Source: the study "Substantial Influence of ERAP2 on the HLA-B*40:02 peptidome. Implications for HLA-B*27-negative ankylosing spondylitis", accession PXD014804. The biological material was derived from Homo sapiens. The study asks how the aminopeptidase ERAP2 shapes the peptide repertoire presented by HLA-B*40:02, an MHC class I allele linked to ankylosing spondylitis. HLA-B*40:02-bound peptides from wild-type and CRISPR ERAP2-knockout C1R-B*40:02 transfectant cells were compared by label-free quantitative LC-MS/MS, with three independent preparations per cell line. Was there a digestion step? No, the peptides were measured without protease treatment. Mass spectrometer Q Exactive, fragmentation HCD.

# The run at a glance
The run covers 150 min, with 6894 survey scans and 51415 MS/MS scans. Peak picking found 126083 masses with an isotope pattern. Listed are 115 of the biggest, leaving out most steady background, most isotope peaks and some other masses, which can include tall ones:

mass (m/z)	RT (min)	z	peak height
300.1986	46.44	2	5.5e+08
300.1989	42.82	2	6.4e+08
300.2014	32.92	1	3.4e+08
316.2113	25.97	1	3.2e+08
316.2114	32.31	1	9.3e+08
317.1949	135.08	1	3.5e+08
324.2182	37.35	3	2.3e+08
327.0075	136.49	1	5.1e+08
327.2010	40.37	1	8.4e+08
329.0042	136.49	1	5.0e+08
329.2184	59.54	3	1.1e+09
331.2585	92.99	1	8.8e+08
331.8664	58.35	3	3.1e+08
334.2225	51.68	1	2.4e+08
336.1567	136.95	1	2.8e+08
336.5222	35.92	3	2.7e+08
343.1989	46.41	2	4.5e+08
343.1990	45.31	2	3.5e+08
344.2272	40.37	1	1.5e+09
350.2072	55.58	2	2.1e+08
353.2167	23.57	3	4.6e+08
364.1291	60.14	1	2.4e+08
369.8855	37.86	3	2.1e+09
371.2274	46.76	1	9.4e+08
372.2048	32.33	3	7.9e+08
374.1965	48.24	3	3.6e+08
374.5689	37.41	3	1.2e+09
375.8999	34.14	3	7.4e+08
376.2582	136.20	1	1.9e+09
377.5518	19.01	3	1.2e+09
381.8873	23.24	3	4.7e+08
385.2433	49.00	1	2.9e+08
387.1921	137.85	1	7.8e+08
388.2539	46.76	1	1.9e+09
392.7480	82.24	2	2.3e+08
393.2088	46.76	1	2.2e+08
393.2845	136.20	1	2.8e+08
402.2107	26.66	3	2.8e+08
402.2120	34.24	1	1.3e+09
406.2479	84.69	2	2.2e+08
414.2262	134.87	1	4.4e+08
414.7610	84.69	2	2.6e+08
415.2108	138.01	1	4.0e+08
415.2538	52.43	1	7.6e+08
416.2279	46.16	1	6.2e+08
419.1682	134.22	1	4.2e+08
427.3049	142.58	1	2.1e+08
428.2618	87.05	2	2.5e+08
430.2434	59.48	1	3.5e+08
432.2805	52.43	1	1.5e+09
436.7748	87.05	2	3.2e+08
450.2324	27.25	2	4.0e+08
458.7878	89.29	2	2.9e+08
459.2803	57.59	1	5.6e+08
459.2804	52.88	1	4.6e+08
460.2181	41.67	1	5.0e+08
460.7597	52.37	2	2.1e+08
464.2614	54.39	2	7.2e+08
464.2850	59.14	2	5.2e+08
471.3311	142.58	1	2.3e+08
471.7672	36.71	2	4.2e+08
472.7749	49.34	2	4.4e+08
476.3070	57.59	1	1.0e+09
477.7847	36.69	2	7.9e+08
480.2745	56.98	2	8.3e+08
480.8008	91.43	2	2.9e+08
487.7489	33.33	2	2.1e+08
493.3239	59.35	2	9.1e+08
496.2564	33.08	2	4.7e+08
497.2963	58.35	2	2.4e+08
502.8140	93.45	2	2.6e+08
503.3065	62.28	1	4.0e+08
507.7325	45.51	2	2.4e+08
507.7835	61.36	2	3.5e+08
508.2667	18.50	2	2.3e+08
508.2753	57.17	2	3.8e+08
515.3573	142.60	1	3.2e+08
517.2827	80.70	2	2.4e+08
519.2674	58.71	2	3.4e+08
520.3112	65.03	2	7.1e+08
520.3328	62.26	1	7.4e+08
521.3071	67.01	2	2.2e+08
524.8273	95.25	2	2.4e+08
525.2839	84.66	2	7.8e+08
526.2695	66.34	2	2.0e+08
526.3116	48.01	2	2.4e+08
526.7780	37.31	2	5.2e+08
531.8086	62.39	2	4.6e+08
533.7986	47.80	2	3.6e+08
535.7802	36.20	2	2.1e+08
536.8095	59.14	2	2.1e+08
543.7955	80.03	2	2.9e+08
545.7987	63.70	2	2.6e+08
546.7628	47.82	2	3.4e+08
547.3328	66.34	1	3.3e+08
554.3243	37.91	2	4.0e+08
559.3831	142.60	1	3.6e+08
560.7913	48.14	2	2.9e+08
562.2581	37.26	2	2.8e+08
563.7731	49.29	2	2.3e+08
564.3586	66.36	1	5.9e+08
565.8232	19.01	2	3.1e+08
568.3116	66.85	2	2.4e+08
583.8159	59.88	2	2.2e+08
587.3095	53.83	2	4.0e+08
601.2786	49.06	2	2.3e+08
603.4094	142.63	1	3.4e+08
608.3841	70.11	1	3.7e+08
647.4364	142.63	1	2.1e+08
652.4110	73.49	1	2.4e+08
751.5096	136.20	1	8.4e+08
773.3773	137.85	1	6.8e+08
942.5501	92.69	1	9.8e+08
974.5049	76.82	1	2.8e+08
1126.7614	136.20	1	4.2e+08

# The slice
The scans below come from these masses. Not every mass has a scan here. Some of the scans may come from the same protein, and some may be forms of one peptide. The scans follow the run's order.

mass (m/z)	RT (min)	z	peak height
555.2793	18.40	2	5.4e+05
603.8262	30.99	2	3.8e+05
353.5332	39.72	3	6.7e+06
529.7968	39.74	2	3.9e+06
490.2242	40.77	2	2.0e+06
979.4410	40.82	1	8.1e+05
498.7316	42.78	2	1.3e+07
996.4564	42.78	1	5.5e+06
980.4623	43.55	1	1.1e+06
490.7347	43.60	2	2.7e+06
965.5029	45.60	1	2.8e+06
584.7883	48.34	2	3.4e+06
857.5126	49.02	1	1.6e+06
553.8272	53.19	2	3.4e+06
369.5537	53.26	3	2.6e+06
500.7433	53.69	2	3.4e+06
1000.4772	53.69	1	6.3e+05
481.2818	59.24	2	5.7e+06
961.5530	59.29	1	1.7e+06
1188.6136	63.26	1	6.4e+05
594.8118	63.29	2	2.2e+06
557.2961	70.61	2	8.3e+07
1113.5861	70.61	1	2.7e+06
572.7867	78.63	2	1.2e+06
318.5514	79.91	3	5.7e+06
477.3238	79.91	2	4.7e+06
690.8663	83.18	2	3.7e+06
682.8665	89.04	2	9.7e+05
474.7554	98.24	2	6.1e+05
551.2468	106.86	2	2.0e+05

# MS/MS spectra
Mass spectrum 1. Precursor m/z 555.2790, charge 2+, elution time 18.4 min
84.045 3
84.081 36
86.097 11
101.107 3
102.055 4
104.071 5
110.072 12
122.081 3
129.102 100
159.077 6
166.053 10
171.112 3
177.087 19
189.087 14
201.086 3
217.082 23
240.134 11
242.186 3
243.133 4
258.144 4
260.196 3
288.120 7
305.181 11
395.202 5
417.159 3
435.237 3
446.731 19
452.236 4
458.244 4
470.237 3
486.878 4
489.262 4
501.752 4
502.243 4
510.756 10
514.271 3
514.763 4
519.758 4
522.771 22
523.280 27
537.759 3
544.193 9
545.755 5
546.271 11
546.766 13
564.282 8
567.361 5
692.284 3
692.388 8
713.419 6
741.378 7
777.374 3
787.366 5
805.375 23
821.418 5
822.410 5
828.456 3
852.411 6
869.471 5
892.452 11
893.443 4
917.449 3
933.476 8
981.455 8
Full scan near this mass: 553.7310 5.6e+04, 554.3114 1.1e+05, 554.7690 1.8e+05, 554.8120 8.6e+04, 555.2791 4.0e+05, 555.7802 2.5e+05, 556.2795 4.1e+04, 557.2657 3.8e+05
Assigned peaks:
84.05 E-H2O immonium
84.08 K-NH3 immonium
86.10 L/I immonium
101.11 a1
102.06 E immonium
159.08 y2-H2O
177.09 y2
240.13 b2-H2O
258.14 b2
305.18 y3
501.75 b9-H2O++
502.24 b9-NH3++
510.76 b9++
523.28 parent-CH4SO++
546.27 parent-H2O++
546.77 parent-NH3++
692.28 b6
741.38 b7-CH4SO
777.37 y7-H2O
787.37 b7-H2O
805.38 b7
852.41 y8
869.47 b8-CH4SO
933.48 b8
981.46 y9
Putative IDs:
1. KEGEM(ox)TLKSA, probability 99%
From: Proteasome subunit alpha type-4 (PSMA4, P25789)

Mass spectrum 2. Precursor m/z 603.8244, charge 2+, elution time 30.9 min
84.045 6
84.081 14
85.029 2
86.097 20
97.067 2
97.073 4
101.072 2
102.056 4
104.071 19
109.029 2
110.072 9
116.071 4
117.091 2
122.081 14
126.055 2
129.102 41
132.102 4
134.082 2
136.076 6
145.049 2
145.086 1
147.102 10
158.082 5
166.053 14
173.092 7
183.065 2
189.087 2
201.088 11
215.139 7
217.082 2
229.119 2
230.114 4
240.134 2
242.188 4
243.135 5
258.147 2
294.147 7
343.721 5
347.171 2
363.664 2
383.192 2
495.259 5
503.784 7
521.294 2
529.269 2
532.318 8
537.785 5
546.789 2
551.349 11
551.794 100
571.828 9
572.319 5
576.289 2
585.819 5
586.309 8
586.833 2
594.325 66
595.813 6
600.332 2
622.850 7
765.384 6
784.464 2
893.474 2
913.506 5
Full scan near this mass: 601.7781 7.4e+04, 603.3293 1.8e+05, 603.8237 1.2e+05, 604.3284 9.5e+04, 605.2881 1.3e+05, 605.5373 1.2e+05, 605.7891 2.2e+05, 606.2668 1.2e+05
Assigned peaks:
84.05 E-H2O immonium
84.08 K-NH3 immonium
86.10 L/I immonium
101.07 Q immonium
102.06 E immonium
166.05 y1
173.09 a2
201.09 b2
294.15 y2
383.19 y6++
503.78 y8++
521.29 b9++
571.83 parent-CH4SO++
600.33 y5-CH4SO
765.38 y6
784.46 b7
893.47 y7
913.51 b8
Putative IDs:
1. AELKTQIEKM(ox), probability 98%
From: CAP-Gly domain-containing linker protein 1 (CLIP1, P30622)

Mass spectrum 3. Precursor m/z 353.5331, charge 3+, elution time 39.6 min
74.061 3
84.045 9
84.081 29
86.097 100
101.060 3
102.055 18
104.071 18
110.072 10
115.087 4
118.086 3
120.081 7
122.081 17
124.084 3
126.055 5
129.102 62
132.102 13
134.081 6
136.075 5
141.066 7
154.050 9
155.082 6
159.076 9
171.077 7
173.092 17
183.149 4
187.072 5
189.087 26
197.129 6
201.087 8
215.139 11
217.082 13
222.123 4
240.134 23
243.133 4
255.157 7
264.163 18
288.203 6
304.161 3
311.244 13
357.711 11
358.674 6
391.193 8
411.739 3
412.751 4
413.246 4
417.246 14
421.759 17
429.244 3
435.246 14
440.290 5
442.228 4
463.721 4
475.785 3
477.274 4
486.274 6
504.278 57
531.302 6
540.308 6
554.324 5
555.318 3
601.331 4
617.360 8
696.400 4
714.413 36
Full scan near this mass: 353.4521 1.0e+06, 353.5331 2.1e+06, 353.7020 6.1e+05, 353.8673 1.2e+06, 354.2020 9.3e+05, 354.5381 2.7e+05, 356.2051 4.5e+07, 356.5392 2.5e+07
Assigned peaks:
84.05 E-H2O immonium
84.08 K-NH3 immonium
86.10 L/I immonium
102.06 E immonium
132.10 y1
173.09 b3++
189.09 a2
217.08 b2
288.20 y2
357.71 y6++
412.75 y7-H2O++
413.25 y7-NH3++
417.25 y3
421.76 y7++
442.23 b4
477.27 y8-H2O++
504.28 y4
555.32 b5
617.36 y5
696.40 y6-H2O
714.41 y6
Putative IDs:
1. SEKPLSERL, probability 99%
From: DNA helicase MCM8 (MCM8, Q9UJA3)

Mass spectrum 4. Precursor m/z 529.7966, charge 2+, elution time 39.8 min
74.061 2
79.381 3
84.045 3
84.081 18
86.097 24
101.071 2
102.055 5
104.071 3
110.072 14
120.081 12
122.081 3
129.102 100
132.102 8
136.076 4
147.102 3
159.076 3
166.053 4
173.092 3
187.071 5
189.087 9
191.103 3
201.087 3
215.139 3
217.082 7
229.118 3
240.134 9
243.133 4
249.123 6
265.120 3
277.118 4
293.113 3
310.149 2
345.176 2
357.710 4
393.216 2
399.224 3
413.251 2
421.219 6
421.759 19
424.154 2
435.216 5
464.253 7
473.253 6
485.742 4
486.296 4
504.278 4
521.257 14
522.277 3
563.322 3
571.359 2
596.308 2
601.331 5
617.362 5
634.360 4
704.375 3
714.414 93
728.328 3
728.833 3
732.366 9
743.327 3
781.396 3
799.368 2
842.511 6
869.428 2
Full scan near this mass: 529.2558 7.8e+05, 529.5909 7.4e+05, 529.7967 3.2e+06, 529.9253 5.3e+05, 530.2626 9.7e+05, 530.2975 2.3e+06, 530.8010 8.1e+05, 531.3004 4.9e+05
The same neutral mass as scan 3, in a different charge state and at about the same time. The peaks in common include scan 3's b2, y1, y4, y5, y6, y6++ and y7++.
Assigned peaks:
84.05 E-H2O immonium
84.08 K-NH3 immonium
86.10 L/I immonium
102.06 E immonium
132.10 y1
189.09 a2
217.08 b2
345.18 b3
357.71 y6++
421.76 y7++
464.25 b8++
504.28 y4
617.36 y5
714.41 y6
842.51 y7
Putative IDs:
1. SEKPLSERL, probability 99%
From: DNA helicase MCM8 (MCM8, Q9UJA3)

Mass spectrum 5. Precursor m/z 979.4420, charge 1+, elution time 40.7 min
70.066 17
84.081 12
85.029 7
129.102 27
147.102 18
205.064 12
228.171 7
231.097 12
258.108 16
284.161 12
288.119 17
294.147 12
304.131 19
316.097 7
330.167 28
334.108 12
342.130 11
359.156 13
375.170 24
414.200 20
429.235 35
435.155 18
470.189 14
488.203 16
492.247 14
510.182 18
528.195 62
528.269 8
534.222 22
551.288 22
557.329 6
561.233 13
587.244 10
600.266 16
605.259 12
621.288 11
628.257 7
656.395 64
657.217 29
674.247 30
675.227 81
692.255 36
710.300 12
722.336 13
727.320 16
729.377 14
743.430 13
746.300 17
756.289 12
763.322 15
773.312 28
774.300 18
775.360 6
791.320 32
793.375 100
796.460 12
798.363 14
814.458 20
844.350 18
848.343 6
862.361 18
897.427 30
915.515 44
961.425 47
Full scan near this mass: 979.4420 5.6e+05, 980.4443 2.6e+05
Assigned peaks:
258.11 b2
288.12 TEG internal
304.13 GM(ox)V internal
316.10 EGM(ox)-H2O internal
334.11 EGM(ox) internal
359.16 b3
375.17 GM(ox)VA internal
435.16 TEGM(ox) internal
470.19 b4-H2O
488.20 b4
492.25 y5
528.20 b5-NH3
621.29 y6
628.26 b6-CH4SO
674.25 b6-H2O
675.23 b6-NH3
692.26 b6
722.34 y7
727.32 b7-CH4SO
773.31 b7-H2O
774.30 b7-NH3
791.32 b7
798.36 b8-CH4SO
844.35 b8-H2O
862.36 b8
961.43 parent-H2O
Putative IDs:
1. QETEGM(ox)VAV, probability 99%
From: HMG domain-containing protein 4 (HMGXB4, Q9UGU5)

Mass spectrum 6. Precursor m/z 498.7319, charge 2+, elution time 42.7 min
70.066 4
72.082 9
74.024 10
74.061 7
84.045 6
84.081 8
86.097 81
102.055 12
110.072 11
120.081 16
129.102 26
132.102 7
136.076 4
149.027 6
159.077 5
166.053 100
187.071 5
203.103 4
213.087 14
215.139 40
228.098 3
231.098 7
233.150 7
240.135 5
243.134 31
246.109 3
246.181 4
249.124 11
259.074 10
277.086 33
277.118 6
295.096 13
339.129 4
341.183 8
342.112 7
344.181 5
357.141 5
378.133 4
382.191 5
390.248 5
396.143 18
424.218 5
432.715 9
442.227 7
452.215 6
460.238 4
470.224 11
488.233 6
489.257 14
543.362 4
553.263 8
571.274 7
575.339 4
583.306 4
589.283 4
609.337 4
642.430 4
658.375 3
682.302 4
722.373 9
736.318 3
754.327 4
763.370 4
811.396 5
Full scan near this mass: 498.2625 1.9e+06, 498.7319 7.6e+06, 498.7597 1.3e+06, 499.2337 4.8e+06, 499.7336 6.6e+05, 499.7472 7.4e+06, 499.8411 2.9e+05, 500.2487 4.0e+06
Assigned peaks:
74.06 T immonium
84.05 E-H2O immonium
86.10 L/I immonium
102.06 E immonium
159.08 TG internal
166.05 y1
215.14 a2
228.10 TGS-H2O internal
231.10 y2-CH4SO
243.13 b2
246.11 TGS internal
277.09 y2-H2O
295.10 y2
344.18 b3
378.13 y3-H2O
396.14 y3
460.24 a5
470.22 b5-H2O
488.23 b5
583.31 b6-H2O
589.28 y6-CH4SO
736.32 y7-H2O
754.33 y7
Putative IDs:
1. IETGSITEM(ox), probability 99%
From: DNA repair protein RAD51 homolog 1 (RAD51, Q06609)

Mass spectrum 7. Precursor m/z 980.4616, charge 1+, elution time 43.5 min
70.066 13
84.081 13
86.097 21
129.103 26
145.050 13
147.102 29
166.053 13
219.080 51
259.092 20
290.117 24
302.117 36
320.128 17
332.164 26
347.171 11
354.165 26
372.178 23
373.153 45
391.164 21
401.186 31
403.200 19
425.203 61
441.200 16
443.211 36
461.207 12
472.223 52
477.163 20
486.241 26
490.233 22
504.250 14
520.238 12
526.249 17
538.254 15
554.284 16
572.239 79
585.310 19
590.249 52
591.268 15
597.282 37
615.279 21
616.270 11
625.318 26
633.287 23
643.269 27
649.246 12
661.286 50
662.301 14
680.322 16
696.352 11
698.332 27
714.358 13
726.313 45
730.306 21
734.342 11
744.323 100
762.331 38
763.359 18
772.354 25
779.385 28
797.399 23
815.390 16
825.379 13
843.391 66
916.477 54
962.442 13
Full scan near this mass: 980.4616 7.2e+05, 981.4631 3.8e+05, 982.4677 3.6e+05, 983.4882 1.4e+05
Assigned peaks:
86.10 L/I immonium
259.09 b2
290.12 AM(ox)A internal
302.12 M(ox)AT-H2O internal
320.13 M(ox)AT internal
332.16 IAM(ox) internal
372.18 b3
391.16 AM(ox)AT internal
403.20 IAM(ox)A internal
425.20 b4-H2O
443.21 b4
461.21 EIAM(ox) internal
520.24 y5-H2O
526.25 b5-CH4SO
538.25 y5
572.24 b5-H2O
590.25 b5
633.29 a6
643.27 b6-H2O
661.29 b6
698.33 b7-CH4SO
734.34 a7
744.32 b7-H2O
762.33 b7
797.40 b8-CH4SO
843.39 b8-H2O
962.44 parent-H2O
Putative IDs:
1. EEIAM(ox)ATVT, probability 99%
From: Fructose-bisphosphate aldolase A (ALDOA, P04075) (or a close relative)

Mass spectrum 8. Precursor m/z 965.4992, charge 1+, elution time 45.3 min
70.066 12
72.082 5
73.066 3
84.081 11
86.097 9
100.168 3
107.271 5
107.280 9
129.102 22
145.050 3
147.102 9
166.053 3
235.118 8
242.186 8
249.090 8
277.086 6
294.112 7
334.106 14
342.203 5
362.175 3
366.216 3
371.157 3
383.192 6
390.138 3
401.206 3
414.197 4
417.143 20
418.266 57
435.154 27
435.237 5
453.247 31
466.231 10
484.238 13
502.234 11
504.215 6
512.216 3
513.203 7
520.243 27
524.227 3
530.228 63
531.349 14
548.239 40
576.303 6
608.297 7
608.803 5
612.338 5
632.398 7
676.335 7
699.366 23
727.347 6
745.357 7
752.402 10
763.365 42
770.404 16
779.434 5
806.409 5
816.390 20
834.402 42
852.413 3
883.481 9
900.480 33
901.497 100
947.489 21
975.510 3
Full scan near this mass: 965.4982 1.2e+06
Assigned peaks:
84.08 K-NH3 immonium
86.10 L/I immonium
242.19 LK internal
249.09 M(ox)T internal
277.09 EM(ox) internal
334.11 b3
362.18 M(ox)TL internal
371.16 b4-CH4SO
417.14 b4-H2O
418.27 y4
435.15 b4
484.24 b5-CH4SO
520.24 a5
530.23 b5-H2O
531.35 y5
548.24 b5
612.34 b6-CH4SO
632.40 y6
676.34 b6
699.37 b7-CH4SO
745.36 b7-H2O
763.37 b7
770.40 b8-CH4SO
779.43 y7
806.41 a8
816.39 b8-H2O
834.40 b8
901.50 parent-CH4SO
947.49 parent-H2O
Putative IDs:
1. GEM(ox)TLKSAL, probability 99%
From: Proteasome subunit alpha type-4 (PSMA4, P25789)

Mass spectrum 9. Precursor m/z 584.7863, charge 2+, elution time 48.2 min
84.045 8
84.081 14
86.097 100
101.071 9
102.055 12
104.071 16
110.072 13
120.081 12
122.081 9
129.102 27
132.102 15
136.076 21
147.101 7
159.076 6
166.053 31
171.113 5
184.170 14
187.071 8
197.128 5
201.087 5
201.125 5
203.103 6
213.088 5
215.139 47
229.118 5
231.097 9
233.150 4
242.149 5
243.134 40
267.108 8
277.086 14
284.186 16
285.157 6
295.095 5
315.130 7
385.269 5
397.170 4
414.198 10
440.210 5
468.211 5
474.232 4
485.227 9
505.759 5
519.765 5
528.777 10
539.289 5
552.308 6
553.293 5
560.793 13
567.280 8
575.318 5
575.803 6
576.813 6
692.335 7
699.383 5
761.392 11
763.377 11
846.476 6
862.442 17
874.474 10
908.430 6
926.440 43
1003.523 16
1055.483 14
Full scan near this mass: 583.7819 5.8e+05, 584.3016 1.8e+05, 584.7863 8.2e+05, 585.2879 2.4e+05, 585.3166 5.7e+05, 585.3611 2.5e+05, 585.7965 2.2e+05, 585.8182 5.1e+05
Assigned peaks:
84.05 E-H2O immonium
86.10 L/I immonium
101.07 Q immonium
102.06 E immonium
136.08 Y immonium
166.05 y1
215.14 a2
231.10 y2-CH4SO
242.15 QL internal
243.13 b2
277.09 y2-H2O
295.10 y2
692.34 y5
699.38 y6-CH4SO
761.39 b6
763.38 y6
862.44 y7-CH4SO
874.47 b7
908.43 y7-H2O
926.44 y7
1003.52 b8
1055.48 y8
Putative IDs:
1. IEYARQLEM(ox), probability 99%
From: 26S proteasome non-ATPase regulatory subunit 8 (PSMD8, P48556)

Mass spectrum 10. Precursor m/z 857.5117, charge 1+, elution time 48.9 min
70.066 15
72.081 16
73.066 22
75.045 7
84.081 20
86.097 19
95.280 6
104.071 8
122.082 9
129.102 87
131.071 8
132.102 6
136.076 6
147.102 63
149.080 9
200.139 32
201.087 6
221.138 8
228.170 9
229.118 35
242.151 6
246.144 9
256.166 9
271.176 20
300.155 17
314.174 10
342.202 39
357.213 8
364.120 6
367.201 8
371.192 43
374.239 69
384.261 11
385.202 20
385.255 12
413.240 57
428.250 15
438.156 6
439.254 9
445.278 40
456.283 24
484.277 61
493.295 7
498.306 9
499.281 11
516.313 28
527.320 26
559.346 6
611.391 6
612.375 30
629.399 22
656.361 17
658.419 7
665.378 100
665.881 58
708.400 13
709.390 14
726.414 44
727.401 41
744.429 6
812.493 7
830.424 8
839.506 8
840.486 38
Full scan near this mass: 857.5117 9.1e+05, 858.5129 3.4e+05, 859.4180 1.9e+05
Assigned peaks:
72.08 V immonium
84.08 K-NH3 immonium
86.10 L/I immonium
132.10 y1
200.14 AK internal
229.12 b2
246.14 y2
256.17 IAA internal
271.18 AAK internal
314.17 EIA internal
342.20 b3
374.24 y3
384.26 IAAK internal
413.24 b4
428.25 y4-NH3
445.28 y4
456.28 a5
484.28 b5
516.31 y5
612.38 b6
629.40 y6
708.40 b7-H2O
709.39 b7-NH3
726.41 b7
839.51 parent-H2O
840.49 parent-NH3
Putative IDs:
1. VEIAAKNL, probability 99%
From: Peroxisomal acyl-coenzyme A oxidase 1 (ACOX1, Q15067)

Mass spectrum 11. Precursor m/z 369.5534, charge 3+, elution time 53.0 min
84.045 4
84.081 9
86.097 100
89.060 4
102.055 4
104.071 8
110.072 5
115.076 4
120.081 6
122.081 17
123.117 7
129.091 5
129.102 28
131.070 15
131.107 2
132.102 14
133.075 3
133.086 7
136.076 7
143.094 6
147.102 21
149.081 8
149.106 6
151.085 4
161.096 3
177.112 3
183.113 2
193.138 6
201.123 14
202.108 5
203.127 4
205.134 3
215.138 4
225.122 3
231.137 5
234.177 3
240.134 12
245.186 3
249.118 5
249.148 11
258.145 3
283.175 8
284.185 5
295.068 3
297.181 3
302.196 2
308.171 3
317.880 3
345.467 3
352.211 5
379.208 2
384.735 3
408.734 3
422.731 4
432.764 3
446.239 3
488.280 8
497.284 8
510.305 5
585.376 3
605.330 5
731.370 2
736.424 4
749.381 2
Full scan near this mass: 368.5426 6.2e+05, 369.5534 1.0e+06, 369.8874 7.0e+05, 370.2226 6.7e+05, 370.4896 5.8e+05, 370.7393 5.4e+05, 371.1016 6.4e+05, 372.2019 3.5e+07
Assigned peaks:
84.05 E-H2O immonium
84.08 K-NH3 immonium
86.10 L/I immonium
102.06 E immonium
132.10 y1
136.08 Y immonium
177.11 b3-H2O++
215.14 a2
225.12 b2-H2O
245.19 y2
422.73 b7-H2O++
432.76 y7++
488.28 b8++
497.28 y8++
605.33 b5
736.42 y6
Putative IDs:
1. IEKAYEKIL, probability 99%
From: 26S proteasome non-ATPase regulatory subunit 8 (PSMD8, P48556)

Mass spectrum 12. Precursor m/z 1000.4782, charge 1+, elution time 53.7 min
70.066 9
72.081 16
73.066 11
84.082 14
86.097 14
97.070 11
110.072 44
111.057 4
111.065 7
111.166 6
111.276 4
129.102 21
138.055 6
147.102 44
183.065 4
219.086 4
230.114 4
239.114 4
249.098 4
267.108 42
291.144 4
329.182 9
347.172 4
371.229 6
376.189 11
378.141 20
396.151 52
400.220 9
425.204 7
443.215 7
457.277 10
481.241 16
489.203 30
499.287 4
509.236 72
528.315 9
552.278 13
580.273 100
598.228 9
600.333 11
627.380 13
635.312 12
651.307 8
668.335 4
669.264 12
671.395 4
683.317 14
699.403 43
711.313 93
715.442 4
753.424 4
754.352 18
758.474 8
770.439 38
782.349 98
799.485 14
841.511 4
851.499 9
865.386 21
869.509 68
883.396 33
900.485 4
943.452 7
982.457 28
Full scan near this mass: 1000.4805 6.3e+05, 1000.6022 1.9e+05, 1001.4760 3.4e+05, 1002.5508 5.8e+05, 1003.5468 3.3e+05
Assigned peaks:
72.08 V immonium
86.10 L/I immonium
110.07 H immonium
239.11 a2
267.11 b2
396.15 b3
443.22 EEIA internal
481.24 a4
509.24 b4
552.28 a5
580.27 b5
683.32 a6
711.31 b6
754.35 a7
782.35 b7
865.39 b8-H2O
883.40 b8
982.46 parent-H2O
Putative IDs:
1. HEEIAMATV, probability 99%
From: Fructose-bisphosphate aldolase A (ALDOA, P04075)

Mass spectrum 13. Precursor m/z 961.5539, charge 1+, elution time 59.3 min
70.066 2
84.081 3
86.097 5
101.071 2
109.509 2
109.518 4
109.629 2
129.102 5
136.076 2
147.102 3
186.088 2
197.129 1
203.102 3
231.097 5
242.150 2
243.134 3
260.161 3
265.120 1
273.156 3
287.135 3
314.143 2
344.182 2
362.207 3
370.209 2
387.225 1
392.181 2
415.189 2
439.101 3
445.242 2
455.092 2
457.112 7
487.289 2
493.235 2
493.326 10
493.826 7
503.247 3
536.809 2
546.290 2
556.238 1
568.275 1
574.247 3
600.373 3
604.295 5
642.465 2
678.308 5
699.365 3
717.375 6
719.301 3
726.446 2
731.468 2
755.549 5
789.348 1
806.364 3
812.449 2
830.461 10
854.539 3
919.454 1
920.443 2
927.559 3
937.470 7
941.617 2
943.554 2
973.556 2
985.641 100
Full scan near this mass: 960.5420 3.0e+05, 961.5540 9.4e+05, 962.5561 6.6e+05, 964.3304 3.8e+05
Assigned peaks:
84.08 K-NH3 immonium
86.10 L/I immonium
203.10 a2
231.10 b2
503.25 b5
604.30 b6
699.37 b7-H2O
717.38 b7
731.47 y7
812.45 b8-H2O
830.46 b8
943.55 parent-H2O
Putative IDs:
1. TESGKTLLL, probability 95%
From: Calcineurin-binding protein cabin-1 (CABIN1, Q9Y6J0)

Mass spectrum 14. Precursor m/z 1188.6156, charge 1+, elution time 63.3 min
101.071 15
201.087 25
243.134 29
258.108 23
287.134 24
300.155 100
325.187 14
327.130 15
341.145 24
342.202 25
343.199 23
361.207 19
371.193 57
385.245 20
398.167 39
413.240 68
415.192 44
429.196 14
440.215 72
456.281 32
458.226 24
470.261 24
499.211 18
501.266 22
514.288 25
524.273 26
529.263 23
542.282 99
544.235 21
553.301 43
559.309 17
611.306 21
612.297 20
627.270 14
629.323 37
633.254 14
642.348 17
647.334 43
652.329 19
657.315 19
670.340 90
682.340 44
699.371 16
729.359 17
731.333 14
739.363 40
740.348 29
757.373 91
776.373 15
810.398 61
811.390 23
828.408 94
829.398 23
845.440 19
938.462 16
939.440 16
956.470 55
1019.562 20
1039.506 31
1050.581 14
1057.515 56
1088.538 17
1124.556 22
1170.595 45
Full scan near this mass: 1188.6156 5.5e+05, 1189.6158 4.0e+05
Assigned peaks:
101.07 Q immonium
201.09 b2
243.13 LE internal
258.11 EQ internal
287.13 QSA internal
300.16 b3
342.20 EVL internal
343.20 y3-H2O
361.21 y3
371.19 LEQ internal
385.25 a4
413.24 b4
415.19 QSAQ internal
458.23 LEQS internal
470.26 VLEQ internal
501.27 y5-H2O
514.29 a5
524.27 b5-H2O
542.28 b5
629.32 y6-H2O
642.35 a6
647.33 y6
652.33 b6-H2O
670.34 b6
739.36 b7-H2O
740.35 b7-NH3
757.37 b7
776.37 y7
810.40 b8-H2O
811.39 b8-NH3
828.41 b8
938.46 b9-H2O
939.44 b9-NH3
956.47 b9
1039.51 b10-H2O
1057.52 b10
1170.60 parent-H2O
Putative IDs:
1. AEVLEQSAQTL, probability 99%
From: Ras GTPase-activating protein 4 (RASA4, O43374) (or a close relative)

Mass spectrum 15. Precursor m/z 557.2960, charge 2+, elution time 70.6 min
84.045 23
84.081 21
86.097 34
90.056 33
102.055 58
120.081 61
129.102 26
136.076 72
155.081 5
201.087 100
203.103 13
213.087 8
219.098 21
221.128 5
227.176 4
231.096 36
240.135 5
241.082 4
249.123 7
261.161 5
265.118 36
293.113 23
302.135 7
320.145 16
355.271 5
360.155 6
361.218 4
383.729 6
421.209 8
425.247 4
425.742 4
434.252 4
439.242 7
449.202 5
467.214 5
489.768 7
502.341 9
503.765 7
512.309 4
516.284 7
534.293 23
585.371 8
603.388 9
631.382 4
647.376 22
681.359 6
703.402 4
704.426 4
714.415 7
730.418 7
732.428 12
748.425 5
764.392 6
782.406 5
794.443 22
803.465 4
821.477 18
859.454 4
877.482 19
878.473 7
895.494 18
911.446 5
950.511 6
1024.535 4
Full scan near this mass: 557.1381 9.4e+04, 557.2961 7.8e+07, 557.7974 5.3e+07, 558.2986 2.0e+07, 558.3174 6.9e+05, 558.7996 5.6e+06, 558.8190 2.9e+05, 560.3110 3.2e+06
Assigned peaks:
84.05 E-H2O immonium
84.08 K-NH3 immonium
86.10 L/I immonium
90.06 y1
102.06 E immonium
120.08 F immonium
136.08 Y immonium
201.09 y2-H2O
203.10 TE-CO internal
213.09 TE-H2O internal
219.10 y2
221.13 FT-CO internal
227.18 IL internal
231.10 TE internal
249.12 FT internal
261.16 LF internal
265.12 a2
293.11 b2
302.14 y3-H2O
320.15 y3
355.27 KIL internal
421.21 b3
439.24 b7-H2O++
449.20 y4-H2O
467.21 y4
502.34 KILF internal
503.77 b8-H2O++
516.28 b4-H2O
534.29 b4
647.38 b5
794.44 b6
803.47 y7-H2O
821.48 y7
877.48 b7-H2O
878.47 b7-NH3
895.49 b7
950.51 y8
1024.54 b8
Putative IDs:
1. YEKILFTEA, probability 99%
From: 26S proteasome non-ATPase regulatory subunit 8 (PSMD8, P48556)

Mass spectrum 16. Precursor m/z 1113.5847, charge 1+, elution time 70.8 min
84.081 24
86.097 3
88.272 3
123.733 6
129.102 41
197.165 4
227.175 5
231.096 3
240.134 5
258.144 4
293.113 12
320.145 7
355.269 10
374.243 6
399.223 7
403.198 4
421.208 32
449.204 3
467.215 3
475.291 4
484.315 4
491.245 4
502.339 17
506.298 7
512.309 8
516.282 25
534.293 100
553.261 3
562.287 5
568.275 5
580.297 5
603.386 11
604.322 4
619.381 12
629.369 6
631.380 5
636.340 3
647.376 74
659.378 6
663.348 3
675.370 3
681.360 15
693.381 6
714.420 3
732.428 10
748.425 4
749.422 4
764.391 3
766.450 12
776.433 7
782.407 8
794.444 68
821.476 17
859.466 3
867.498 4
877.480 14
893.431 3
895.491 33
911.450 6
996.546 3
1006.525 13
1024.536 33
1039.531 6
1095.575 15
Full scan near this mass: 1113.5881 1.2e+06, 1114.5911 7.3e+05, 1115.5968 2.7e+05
Same neutral mass as scan 15, at another charge and at about the same time. Shared peaks include that scan's b4, b5, b6, b7, b8, y3, y4 and y7.
Assigned peaks:
84.08 K-NH3 immonium
86.10 L/I immonium
227.18 IL internal
231.10 TE internal
240.13 EK-H2O internal
258.14 EK internal
293.11 b2
320.15 y3
355.27 KIL internal
374.24 ILF internal
421.21 b3
449.20 y4-H2O
467.22 y4
475.29 ILFT internal
484.32 EKIL internal
502.34 KILF internal
506.30 a4
516.28 b4-H2O
534.29 b4
562.29 y5-H2O
580.30 y5
619.38 a5
629.37 b5-H2O
647.38 b5
675.37 y6-H2O
693.38 y6
766.45 a6
776.43 b6-H2O
794.44 b6
821.48 y7
867.50 a7
877.48 b7-H2O
895.49 b7
1006.53 b8-H2O
1024.54 b8
1095.58 parent-H2O
Putative IDs:
1. YEKILFTEA, probability 99%
From: 26S proteasome non-ATPase regulatory subunit 8 (PSMD8, P48556)

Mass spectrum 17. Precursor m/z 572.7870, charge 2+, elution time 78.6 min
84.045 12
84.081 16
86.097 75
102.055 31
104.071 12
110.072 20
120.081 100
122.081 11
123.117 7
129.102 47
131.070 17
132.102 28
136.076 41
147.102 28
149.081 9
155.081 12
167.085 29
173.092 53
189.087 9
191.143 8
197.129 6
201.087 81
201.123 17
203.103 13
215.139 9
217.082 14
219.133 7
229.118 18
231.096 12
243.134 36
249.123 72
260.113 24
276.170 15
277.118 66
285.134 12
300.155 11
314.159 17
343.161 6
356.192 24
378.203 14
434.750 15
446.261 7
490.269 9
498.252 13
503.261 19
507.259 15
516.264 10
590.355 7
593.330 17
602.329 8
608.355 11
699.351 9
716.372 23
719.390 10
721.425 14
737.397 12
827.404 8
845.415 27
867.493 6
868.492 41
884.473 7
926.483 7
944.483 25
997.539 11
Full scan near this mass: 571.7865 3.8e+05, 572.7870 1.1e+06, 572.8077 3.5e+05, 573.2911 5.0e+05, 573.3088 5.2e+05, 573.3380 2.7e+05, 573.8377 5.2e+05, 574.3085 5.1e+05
Assigned peaks:
84.05 E-H2O immonium
86.10 L/I immonium
102.06 E immonium
110.07 H immonium
120.08 F immonium
132.10 y1
173.09 a2
201.09 b2
201.12 y2-H2O
219.13 y2
300.16 b3
343.16 VEN internal
356.19 y3
503.26 y4
602.33 y5
699.35 y6-NH3
716.37 y6
827.40 y7-H2O
845.42 y7
944.48 y8
Putative IDs:
1. AEVENVFHSL, probability 99%
From: Zinc finger protein 407 (ZNF407, Q9C0G0)
Likely co-fragmented peptide: FEFKFGKEL [z=2] - b2 277.12, y4 446.26, y5 593.33, y6 721.43, y7 868.49, y8 997.54

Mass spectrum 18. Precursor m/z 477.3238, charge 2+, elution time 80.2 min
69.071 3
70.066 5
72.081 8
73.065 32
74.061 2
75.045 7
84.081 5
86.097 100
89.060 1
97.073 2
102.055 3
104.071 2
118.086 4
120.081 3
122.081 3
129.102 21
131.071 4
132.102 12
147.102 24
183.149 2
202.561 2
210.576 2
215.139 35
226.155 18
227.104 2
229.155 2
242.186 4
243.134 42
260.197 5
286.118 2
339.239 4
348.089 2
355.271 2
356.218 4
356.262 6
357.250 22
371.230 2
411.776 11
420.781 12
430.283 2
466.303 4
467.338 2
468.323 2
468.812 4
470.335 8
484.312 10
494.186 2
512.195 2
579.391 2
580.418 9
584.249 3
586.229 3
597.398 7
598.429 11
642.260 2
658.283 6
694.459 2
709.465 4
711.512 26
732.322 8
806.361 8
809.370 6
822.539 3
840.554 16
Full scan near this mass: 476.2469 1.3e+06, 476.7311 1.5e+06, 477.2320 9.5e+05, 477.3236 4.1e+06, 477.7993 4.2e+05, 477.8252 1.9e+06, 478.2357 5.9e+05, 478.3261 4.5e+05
Assigned peaks:
70.07 P immonium
84.08 K-NH3 immonium
86.10 L/I immonium
102.06 E immonium
132.10 y1
215.14 a2
226.16 PK internal
242.19 y2-H2O
243.13 b2
260.20 y2
339.24 y3-H2O
355.27 IKL internal
356.22 b3
356.26 y6++
357.25 y3
371.23 EIK internal
411.78 b7++
420.78 y7++
466.30 b4-H2O
467.34 KLPK internal
468.32 parent-H2O++
468.81 parent-NH3++
470.34 y4
484.31 b4
579.39 b5-H2O
597.40 b5
598.43 y5
711.51 y6
822.54 b7
840.55 y7
Putative IDs:
1. IEIKLPKL, probability 99%
From: DNA (cytosine-5)-methyltransferase 1 (DNMT1, P26358)

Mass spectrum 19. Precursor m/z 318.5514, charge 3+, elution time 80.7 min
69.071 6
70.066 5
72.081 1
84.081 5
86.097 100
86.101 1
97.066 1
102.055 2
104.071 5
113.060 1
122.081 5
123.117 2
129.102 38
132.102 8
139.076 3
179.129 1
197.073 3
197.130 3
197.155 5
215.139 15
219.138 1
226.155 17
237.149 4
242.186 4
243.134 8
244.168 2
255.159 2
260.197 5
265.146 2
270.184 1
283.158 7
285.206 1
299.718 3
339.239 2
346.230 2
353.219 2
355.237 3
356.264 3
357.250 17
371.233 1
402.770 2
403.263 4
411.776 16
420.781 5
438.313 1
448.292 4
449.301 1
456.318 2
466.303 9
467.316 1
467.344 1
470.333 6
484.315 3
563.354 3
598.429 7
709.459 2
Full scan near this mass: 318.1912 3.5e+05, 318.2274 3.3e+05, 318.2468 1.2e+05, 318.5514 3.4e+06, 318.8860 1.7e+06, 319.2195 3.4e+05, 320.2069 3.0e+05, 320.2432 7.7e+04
Same neutral mass as scan 18, in a different charge state. Shared peaks include scan 18's b7++, y1, y2, y3, y4, y5, y6++ and y7++.
Assigned peaks:
70.07 P immonium
84.08 K-NH3 immonium
86.10 L/I immonium
102.06 E immonium
132.10 y1
179.13 y3++
215.14 a2
226.16 PK internal
242.19 y2-H2O
243.13 b2
260.20 y2
299.72 y5++
339.24 y3-H2O
356.26 y6++
357.25 y3
402.77 b7-H2O++
403.26 b7-NH3++
411.78 b7++
420.78 y7++
456.32 a4
466.30 b4-H2O
470.33 y4
484.32 b4
598.43 y5
Putative IDs:
1. IEIKLPKL, probability 99%
From: DNA (cytosine-5)-methyltransferase 1 (DNMT1, P26358)

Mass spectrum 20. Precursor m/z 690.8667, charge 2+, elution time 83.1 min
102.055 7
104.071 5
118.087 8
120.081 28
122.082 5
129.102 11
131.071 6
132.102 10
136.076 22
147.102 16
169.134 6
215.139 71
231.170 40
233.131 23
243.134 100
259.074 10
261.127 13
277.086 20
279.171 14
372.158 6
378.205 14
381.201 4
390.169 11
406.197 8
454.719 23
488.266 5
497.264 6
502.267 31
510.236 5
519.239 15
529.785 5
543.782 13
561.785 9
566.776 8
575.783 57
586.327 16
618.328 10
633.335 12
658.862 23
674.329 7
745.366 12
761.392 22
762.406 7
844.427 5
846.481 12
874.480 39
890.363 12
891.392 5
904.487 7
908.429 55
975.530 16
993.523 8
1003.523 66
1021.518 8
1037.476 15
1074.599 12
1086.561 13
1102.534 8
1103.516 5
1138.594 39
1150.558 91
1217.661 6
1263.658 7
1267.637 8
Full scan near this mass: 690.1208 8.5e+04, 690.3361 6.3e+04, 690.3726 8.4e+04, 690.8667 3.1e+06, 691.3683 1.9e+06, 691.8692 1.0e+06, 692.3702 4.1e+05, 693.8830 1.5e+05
Against scan 9, the neutral mass is about 212.16 Da heavier. The peaks in common include scan 9's b2, b6, b7 and b8. Moved by the same mass: that scan's y1 to 378.21 (y3 here), y5 to 904.49 (y7 here), y6 to 975.53 (y8 here), y7 to 1138.59 (y9 here), y8 to 1267.64 (y10 here).
Assigned peaks:
102.06 E immonium
118.09 y1
136.08 Y immonium
215.14 a2
231.17 y2
233.13 M(ox)I-CO internal
243.13 b2
259.07 EM(ox)-H2O internal
261.13 M(ox)I internal
277.09 EM(ox) internal
372.16 LEM(ox)-H2O internal
378.21 y3
381.20 b6++
390.17 LEM(ox) internal
406.20 b3
488.27 y8++
502.27 b8++
566.78 b9-H2O++
575.78 b9++
633.34 b5
658.86 parent-CH4SO++
761.39 b6
846.48 a7
874.48 b7
904.49 y7
975.53 y8
1003.52 b8
1074.60 y9-CH4SO
1086.56 b9-CH4SO
1138.59 y9
1150.56 b9
1267.64 y10
Putative IDs:
1. IEYARQLEM(ox)IV, probability 99%
From: 26S proteasome non-ATPase regulatory subunit 8 (PSMD8, P48556)

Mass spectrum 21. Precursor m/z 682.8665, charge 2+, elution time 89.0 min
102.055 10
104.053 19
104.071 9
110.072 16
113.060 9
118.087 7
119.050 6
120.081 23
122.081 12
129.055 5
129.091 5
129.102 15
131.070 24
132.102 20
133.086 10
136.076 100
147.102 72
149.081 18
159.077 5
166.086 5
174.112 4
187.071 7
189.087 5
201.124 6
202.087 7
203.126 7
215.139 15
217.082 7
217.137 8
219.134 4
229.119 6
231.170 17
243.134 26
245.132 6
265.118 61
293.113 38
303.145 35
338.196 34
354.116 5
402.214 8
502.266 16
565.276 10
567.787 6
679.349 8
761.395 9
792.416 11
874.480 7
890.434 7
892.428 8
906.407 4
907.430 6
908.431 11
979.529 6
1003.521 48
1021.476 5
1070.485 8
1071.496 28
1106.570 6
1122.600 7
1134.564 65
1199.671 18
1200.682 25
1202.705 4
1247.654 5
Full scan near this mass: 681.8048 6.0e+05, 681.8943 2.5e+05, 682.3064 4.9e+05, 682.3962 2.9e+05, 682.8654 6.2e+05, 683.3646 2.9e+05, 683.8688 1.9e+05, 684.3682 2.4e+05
Compared with scan 20, this peptide measures about 16.00 Da lighter. Recurring here: scan 20's b2, b6, b7, b8, b8++, y1 and y2. Shifted by that mass, divided by the ion's charge: scan 20's b9 to 1134.56, b9++ to 567.79, y9 to 1122.60.
Assigned peaks:
102.06 E immonium
104.05 M immonium
118.09 y1
136.08 Y immonium
215.14 a2
231.17 y2
243.13 b2
502.27 b8++
567.79 b9++
761.40 b6
874.48 b7
1003.52 b8
1106.57 a9
1122.60 y9
1134.56 b9
1247.65 b10
Putative IDs:
1. IEYARQLEMIV, probability 99%
From: 26S proteasome non-ATPase regulatory subunit 8 (PSMD8, P48556)

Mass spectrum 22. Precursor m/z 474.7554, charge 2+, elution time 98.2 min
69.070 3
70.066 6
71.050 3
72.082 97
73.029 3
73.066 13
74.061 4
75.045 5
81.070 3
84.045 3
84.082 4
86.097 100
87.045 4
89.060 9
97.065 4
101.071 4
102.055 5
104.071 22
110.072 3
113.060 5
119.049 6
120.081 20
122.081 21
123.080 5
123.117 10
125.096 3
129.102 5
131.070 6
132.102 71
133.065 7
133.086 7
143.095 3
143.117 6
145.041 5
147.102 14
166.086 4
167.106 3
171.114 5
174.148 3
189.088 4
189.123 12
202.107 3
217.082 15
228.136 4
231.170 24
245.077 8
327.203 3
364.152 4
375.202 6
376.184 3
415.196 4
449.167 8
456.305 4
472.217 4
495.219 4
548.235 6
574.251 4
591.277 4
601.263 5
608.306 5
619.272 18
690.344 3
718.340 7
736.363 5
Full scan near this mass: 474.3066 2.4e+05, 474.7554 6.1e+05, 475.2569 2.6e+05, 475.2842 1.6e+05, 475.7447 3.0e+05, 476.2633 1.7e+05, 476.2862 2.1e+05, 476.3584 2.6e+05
Assigned peaks:
72.08 V immonium
84.05 E-H2O immonium
86.10 L/I immonium
102.06 E immonium
120.08 F immonium
132.10 y1
143.12 VA-CO internal
171.11 VA internal
217.08 a2
228.14 GVA internal
231.17 y2
245.08 b2
327.20 GVAV internal
364.15 a3
375.20 FGVA internal
449.17 b4
548.24 b5
591.28 a6
601.26 b6-H2O
619.27 b6
690.34 a7
718.34 b7
Putative IDs:
1. DEFGVAVVI, probability 99%
From: DNA repair protein RAD51 homolog 1 (RAD51, Q06609)

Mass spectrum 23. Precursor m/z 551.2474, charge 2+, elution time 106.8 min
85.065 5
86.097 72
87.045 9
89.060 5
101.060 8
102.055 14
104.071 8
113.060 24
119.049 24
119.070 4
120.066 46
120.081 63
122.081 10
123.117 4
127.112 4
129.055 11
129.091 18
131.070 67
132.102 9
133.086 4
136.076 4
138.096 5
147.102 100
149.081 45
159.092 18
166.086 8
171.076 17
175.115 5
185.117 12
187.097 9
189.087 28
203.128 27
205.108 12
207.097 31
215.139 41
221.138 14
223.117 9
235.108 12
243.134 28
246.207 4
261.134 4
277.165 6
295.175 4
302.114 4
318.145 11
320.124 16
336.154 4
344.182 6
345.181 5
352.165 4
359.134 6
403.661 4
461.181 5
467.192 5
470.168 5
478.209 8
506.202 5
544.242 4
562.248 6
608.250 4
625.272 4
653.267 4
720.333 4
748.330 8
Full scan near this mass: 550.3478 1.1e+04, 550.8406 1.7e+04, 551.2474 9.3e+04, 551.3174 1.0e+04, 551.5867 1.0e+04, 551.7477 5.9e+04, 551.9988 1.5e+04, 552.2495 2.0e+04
Assigned peaks:
86.10 L/I immonium
102.06 y1-H2O
120.07 y1
120.08 F immonium
159.09 W immonium
189.09 y2-H2O
207.10 y2
215.14 a2
243.13 b2
320.12 DGF internal
336.15 y3-H2O
352.17 GFF internal
359.13 WDG internal
467.19 DGFF internal
506.20 WDGF internal
544.24 b4
720.33 a6
748.33 b6
Putative IDs:
1. LEWDGFFST, probability 99%
From: DNA (cytosine-5)-methyltransferase 1 (DNMT1, P26358)

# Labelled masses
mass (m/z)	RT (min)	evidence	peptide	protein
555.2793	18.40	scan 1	KEGEM(ox)TLKSA	PSMA4
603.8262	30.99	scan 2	AELKTQIEKM(ox)	CLIP1
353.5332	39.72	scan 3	SEKPLSERL	MCM8
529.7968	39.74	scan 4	SEKPLSERL	MCM8
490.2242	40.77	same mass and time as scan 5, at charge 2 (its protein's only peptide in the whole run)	QETEGM(ox)VAV	HMGXB4 (rests on one peptide)
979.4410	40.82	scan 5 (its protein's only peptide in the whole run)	QETEGM(ox)VAV	HMGXB4 (rests on one peptide)
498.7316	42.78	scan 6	IETGSITEM(ox)	RAD51
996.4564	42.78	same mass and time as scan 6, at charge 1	IETGSITEM(ox)	RAD51
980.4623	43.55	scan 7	EEIAM(ox)ATVT	ALDOA (or a close relative)
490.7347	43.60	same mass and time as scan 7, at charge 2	EEIAM(ox)ATVT	ALDOA (or a close relative)
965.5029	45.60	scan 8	GEM(ox)TLKSAL	PSMA4
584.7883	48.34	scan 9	IEYARQLEM(ox)	PSMD8
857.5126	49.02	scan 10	VEIAAKNL	ACOX1
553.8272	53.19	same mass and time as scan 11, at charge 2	IEKAYEKIL	PSMD8
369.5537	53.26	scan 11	IEKAYEKIL	PSMD8
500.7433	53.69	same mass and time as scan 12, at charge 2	HEEIAMATV	ALDOA
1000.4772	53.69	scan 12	HEEIAMATV	ALDOA
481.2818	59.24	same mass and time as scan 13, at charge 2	TESGKTLLL	CABIN1
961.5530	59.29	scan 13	TESGKTLLL	CABIN1
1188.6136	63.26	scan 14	AEVLEQSAQTL	RASA4 (or a close relative)
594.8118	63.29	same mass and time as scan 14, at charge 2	AEVLEQSAQTL	RASA4 (or a close relative)
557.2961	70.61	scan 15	YEKILFTEA	PSMD8
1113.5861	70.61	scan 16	YEKILFTEA	PSMD8
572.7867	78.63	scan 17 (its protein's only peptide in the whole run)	AEVENVFHSL	ZNF407 (rests on one peptide)
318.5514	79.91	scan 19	IEIKLPKL	DNMT1
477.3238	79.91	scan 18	IEIKLPKL	DNMT1
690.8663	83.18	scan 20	IEYARQLEM(ox)IV	PSMD8
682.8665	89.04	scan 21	IEYARQLEMIV	PSMD8
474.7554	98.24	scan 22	DEFGVAVVI	RAD51
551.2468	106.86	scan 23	LEWDGFFST	DNMT1

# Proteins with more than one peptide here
- Scans 1 and 8: 2 peptides of Proteasome subunit alpha type-4 (PSMA4, P25789). These scans cover residues 180-190 of its 261 residues.
- Scans 6 and 22: 2 peptides of DNA repair protein RAD51 homolog 1 (RAD51, Q06609). These scans cover residues 117-125 and 257-265 of its 339 residues.
- Scans 7 and 12: 2 peptides of Fructose-bisphosphate aldolase A (ALDOA, P04075). These scans cover residues 246-255 of its 364 residues. 1 of the peptides could also come from a close relative.
- Scans 9, 11, 15, 16, 20 and 21: 4 peptides of 26S proteasome non-ATPase regulatory subunit 8 (PSMD8, P48556). These scans cover residues 275-287 and 340-350 of its 350 residues.
- Scans 18, 19 and 23: 2 peptides of DNA (cytosine-5)-methyltransferase 1 (DNMT1, P26358). These scans cover residues 1132-1139 and 1517-1525 of its 1616 residues.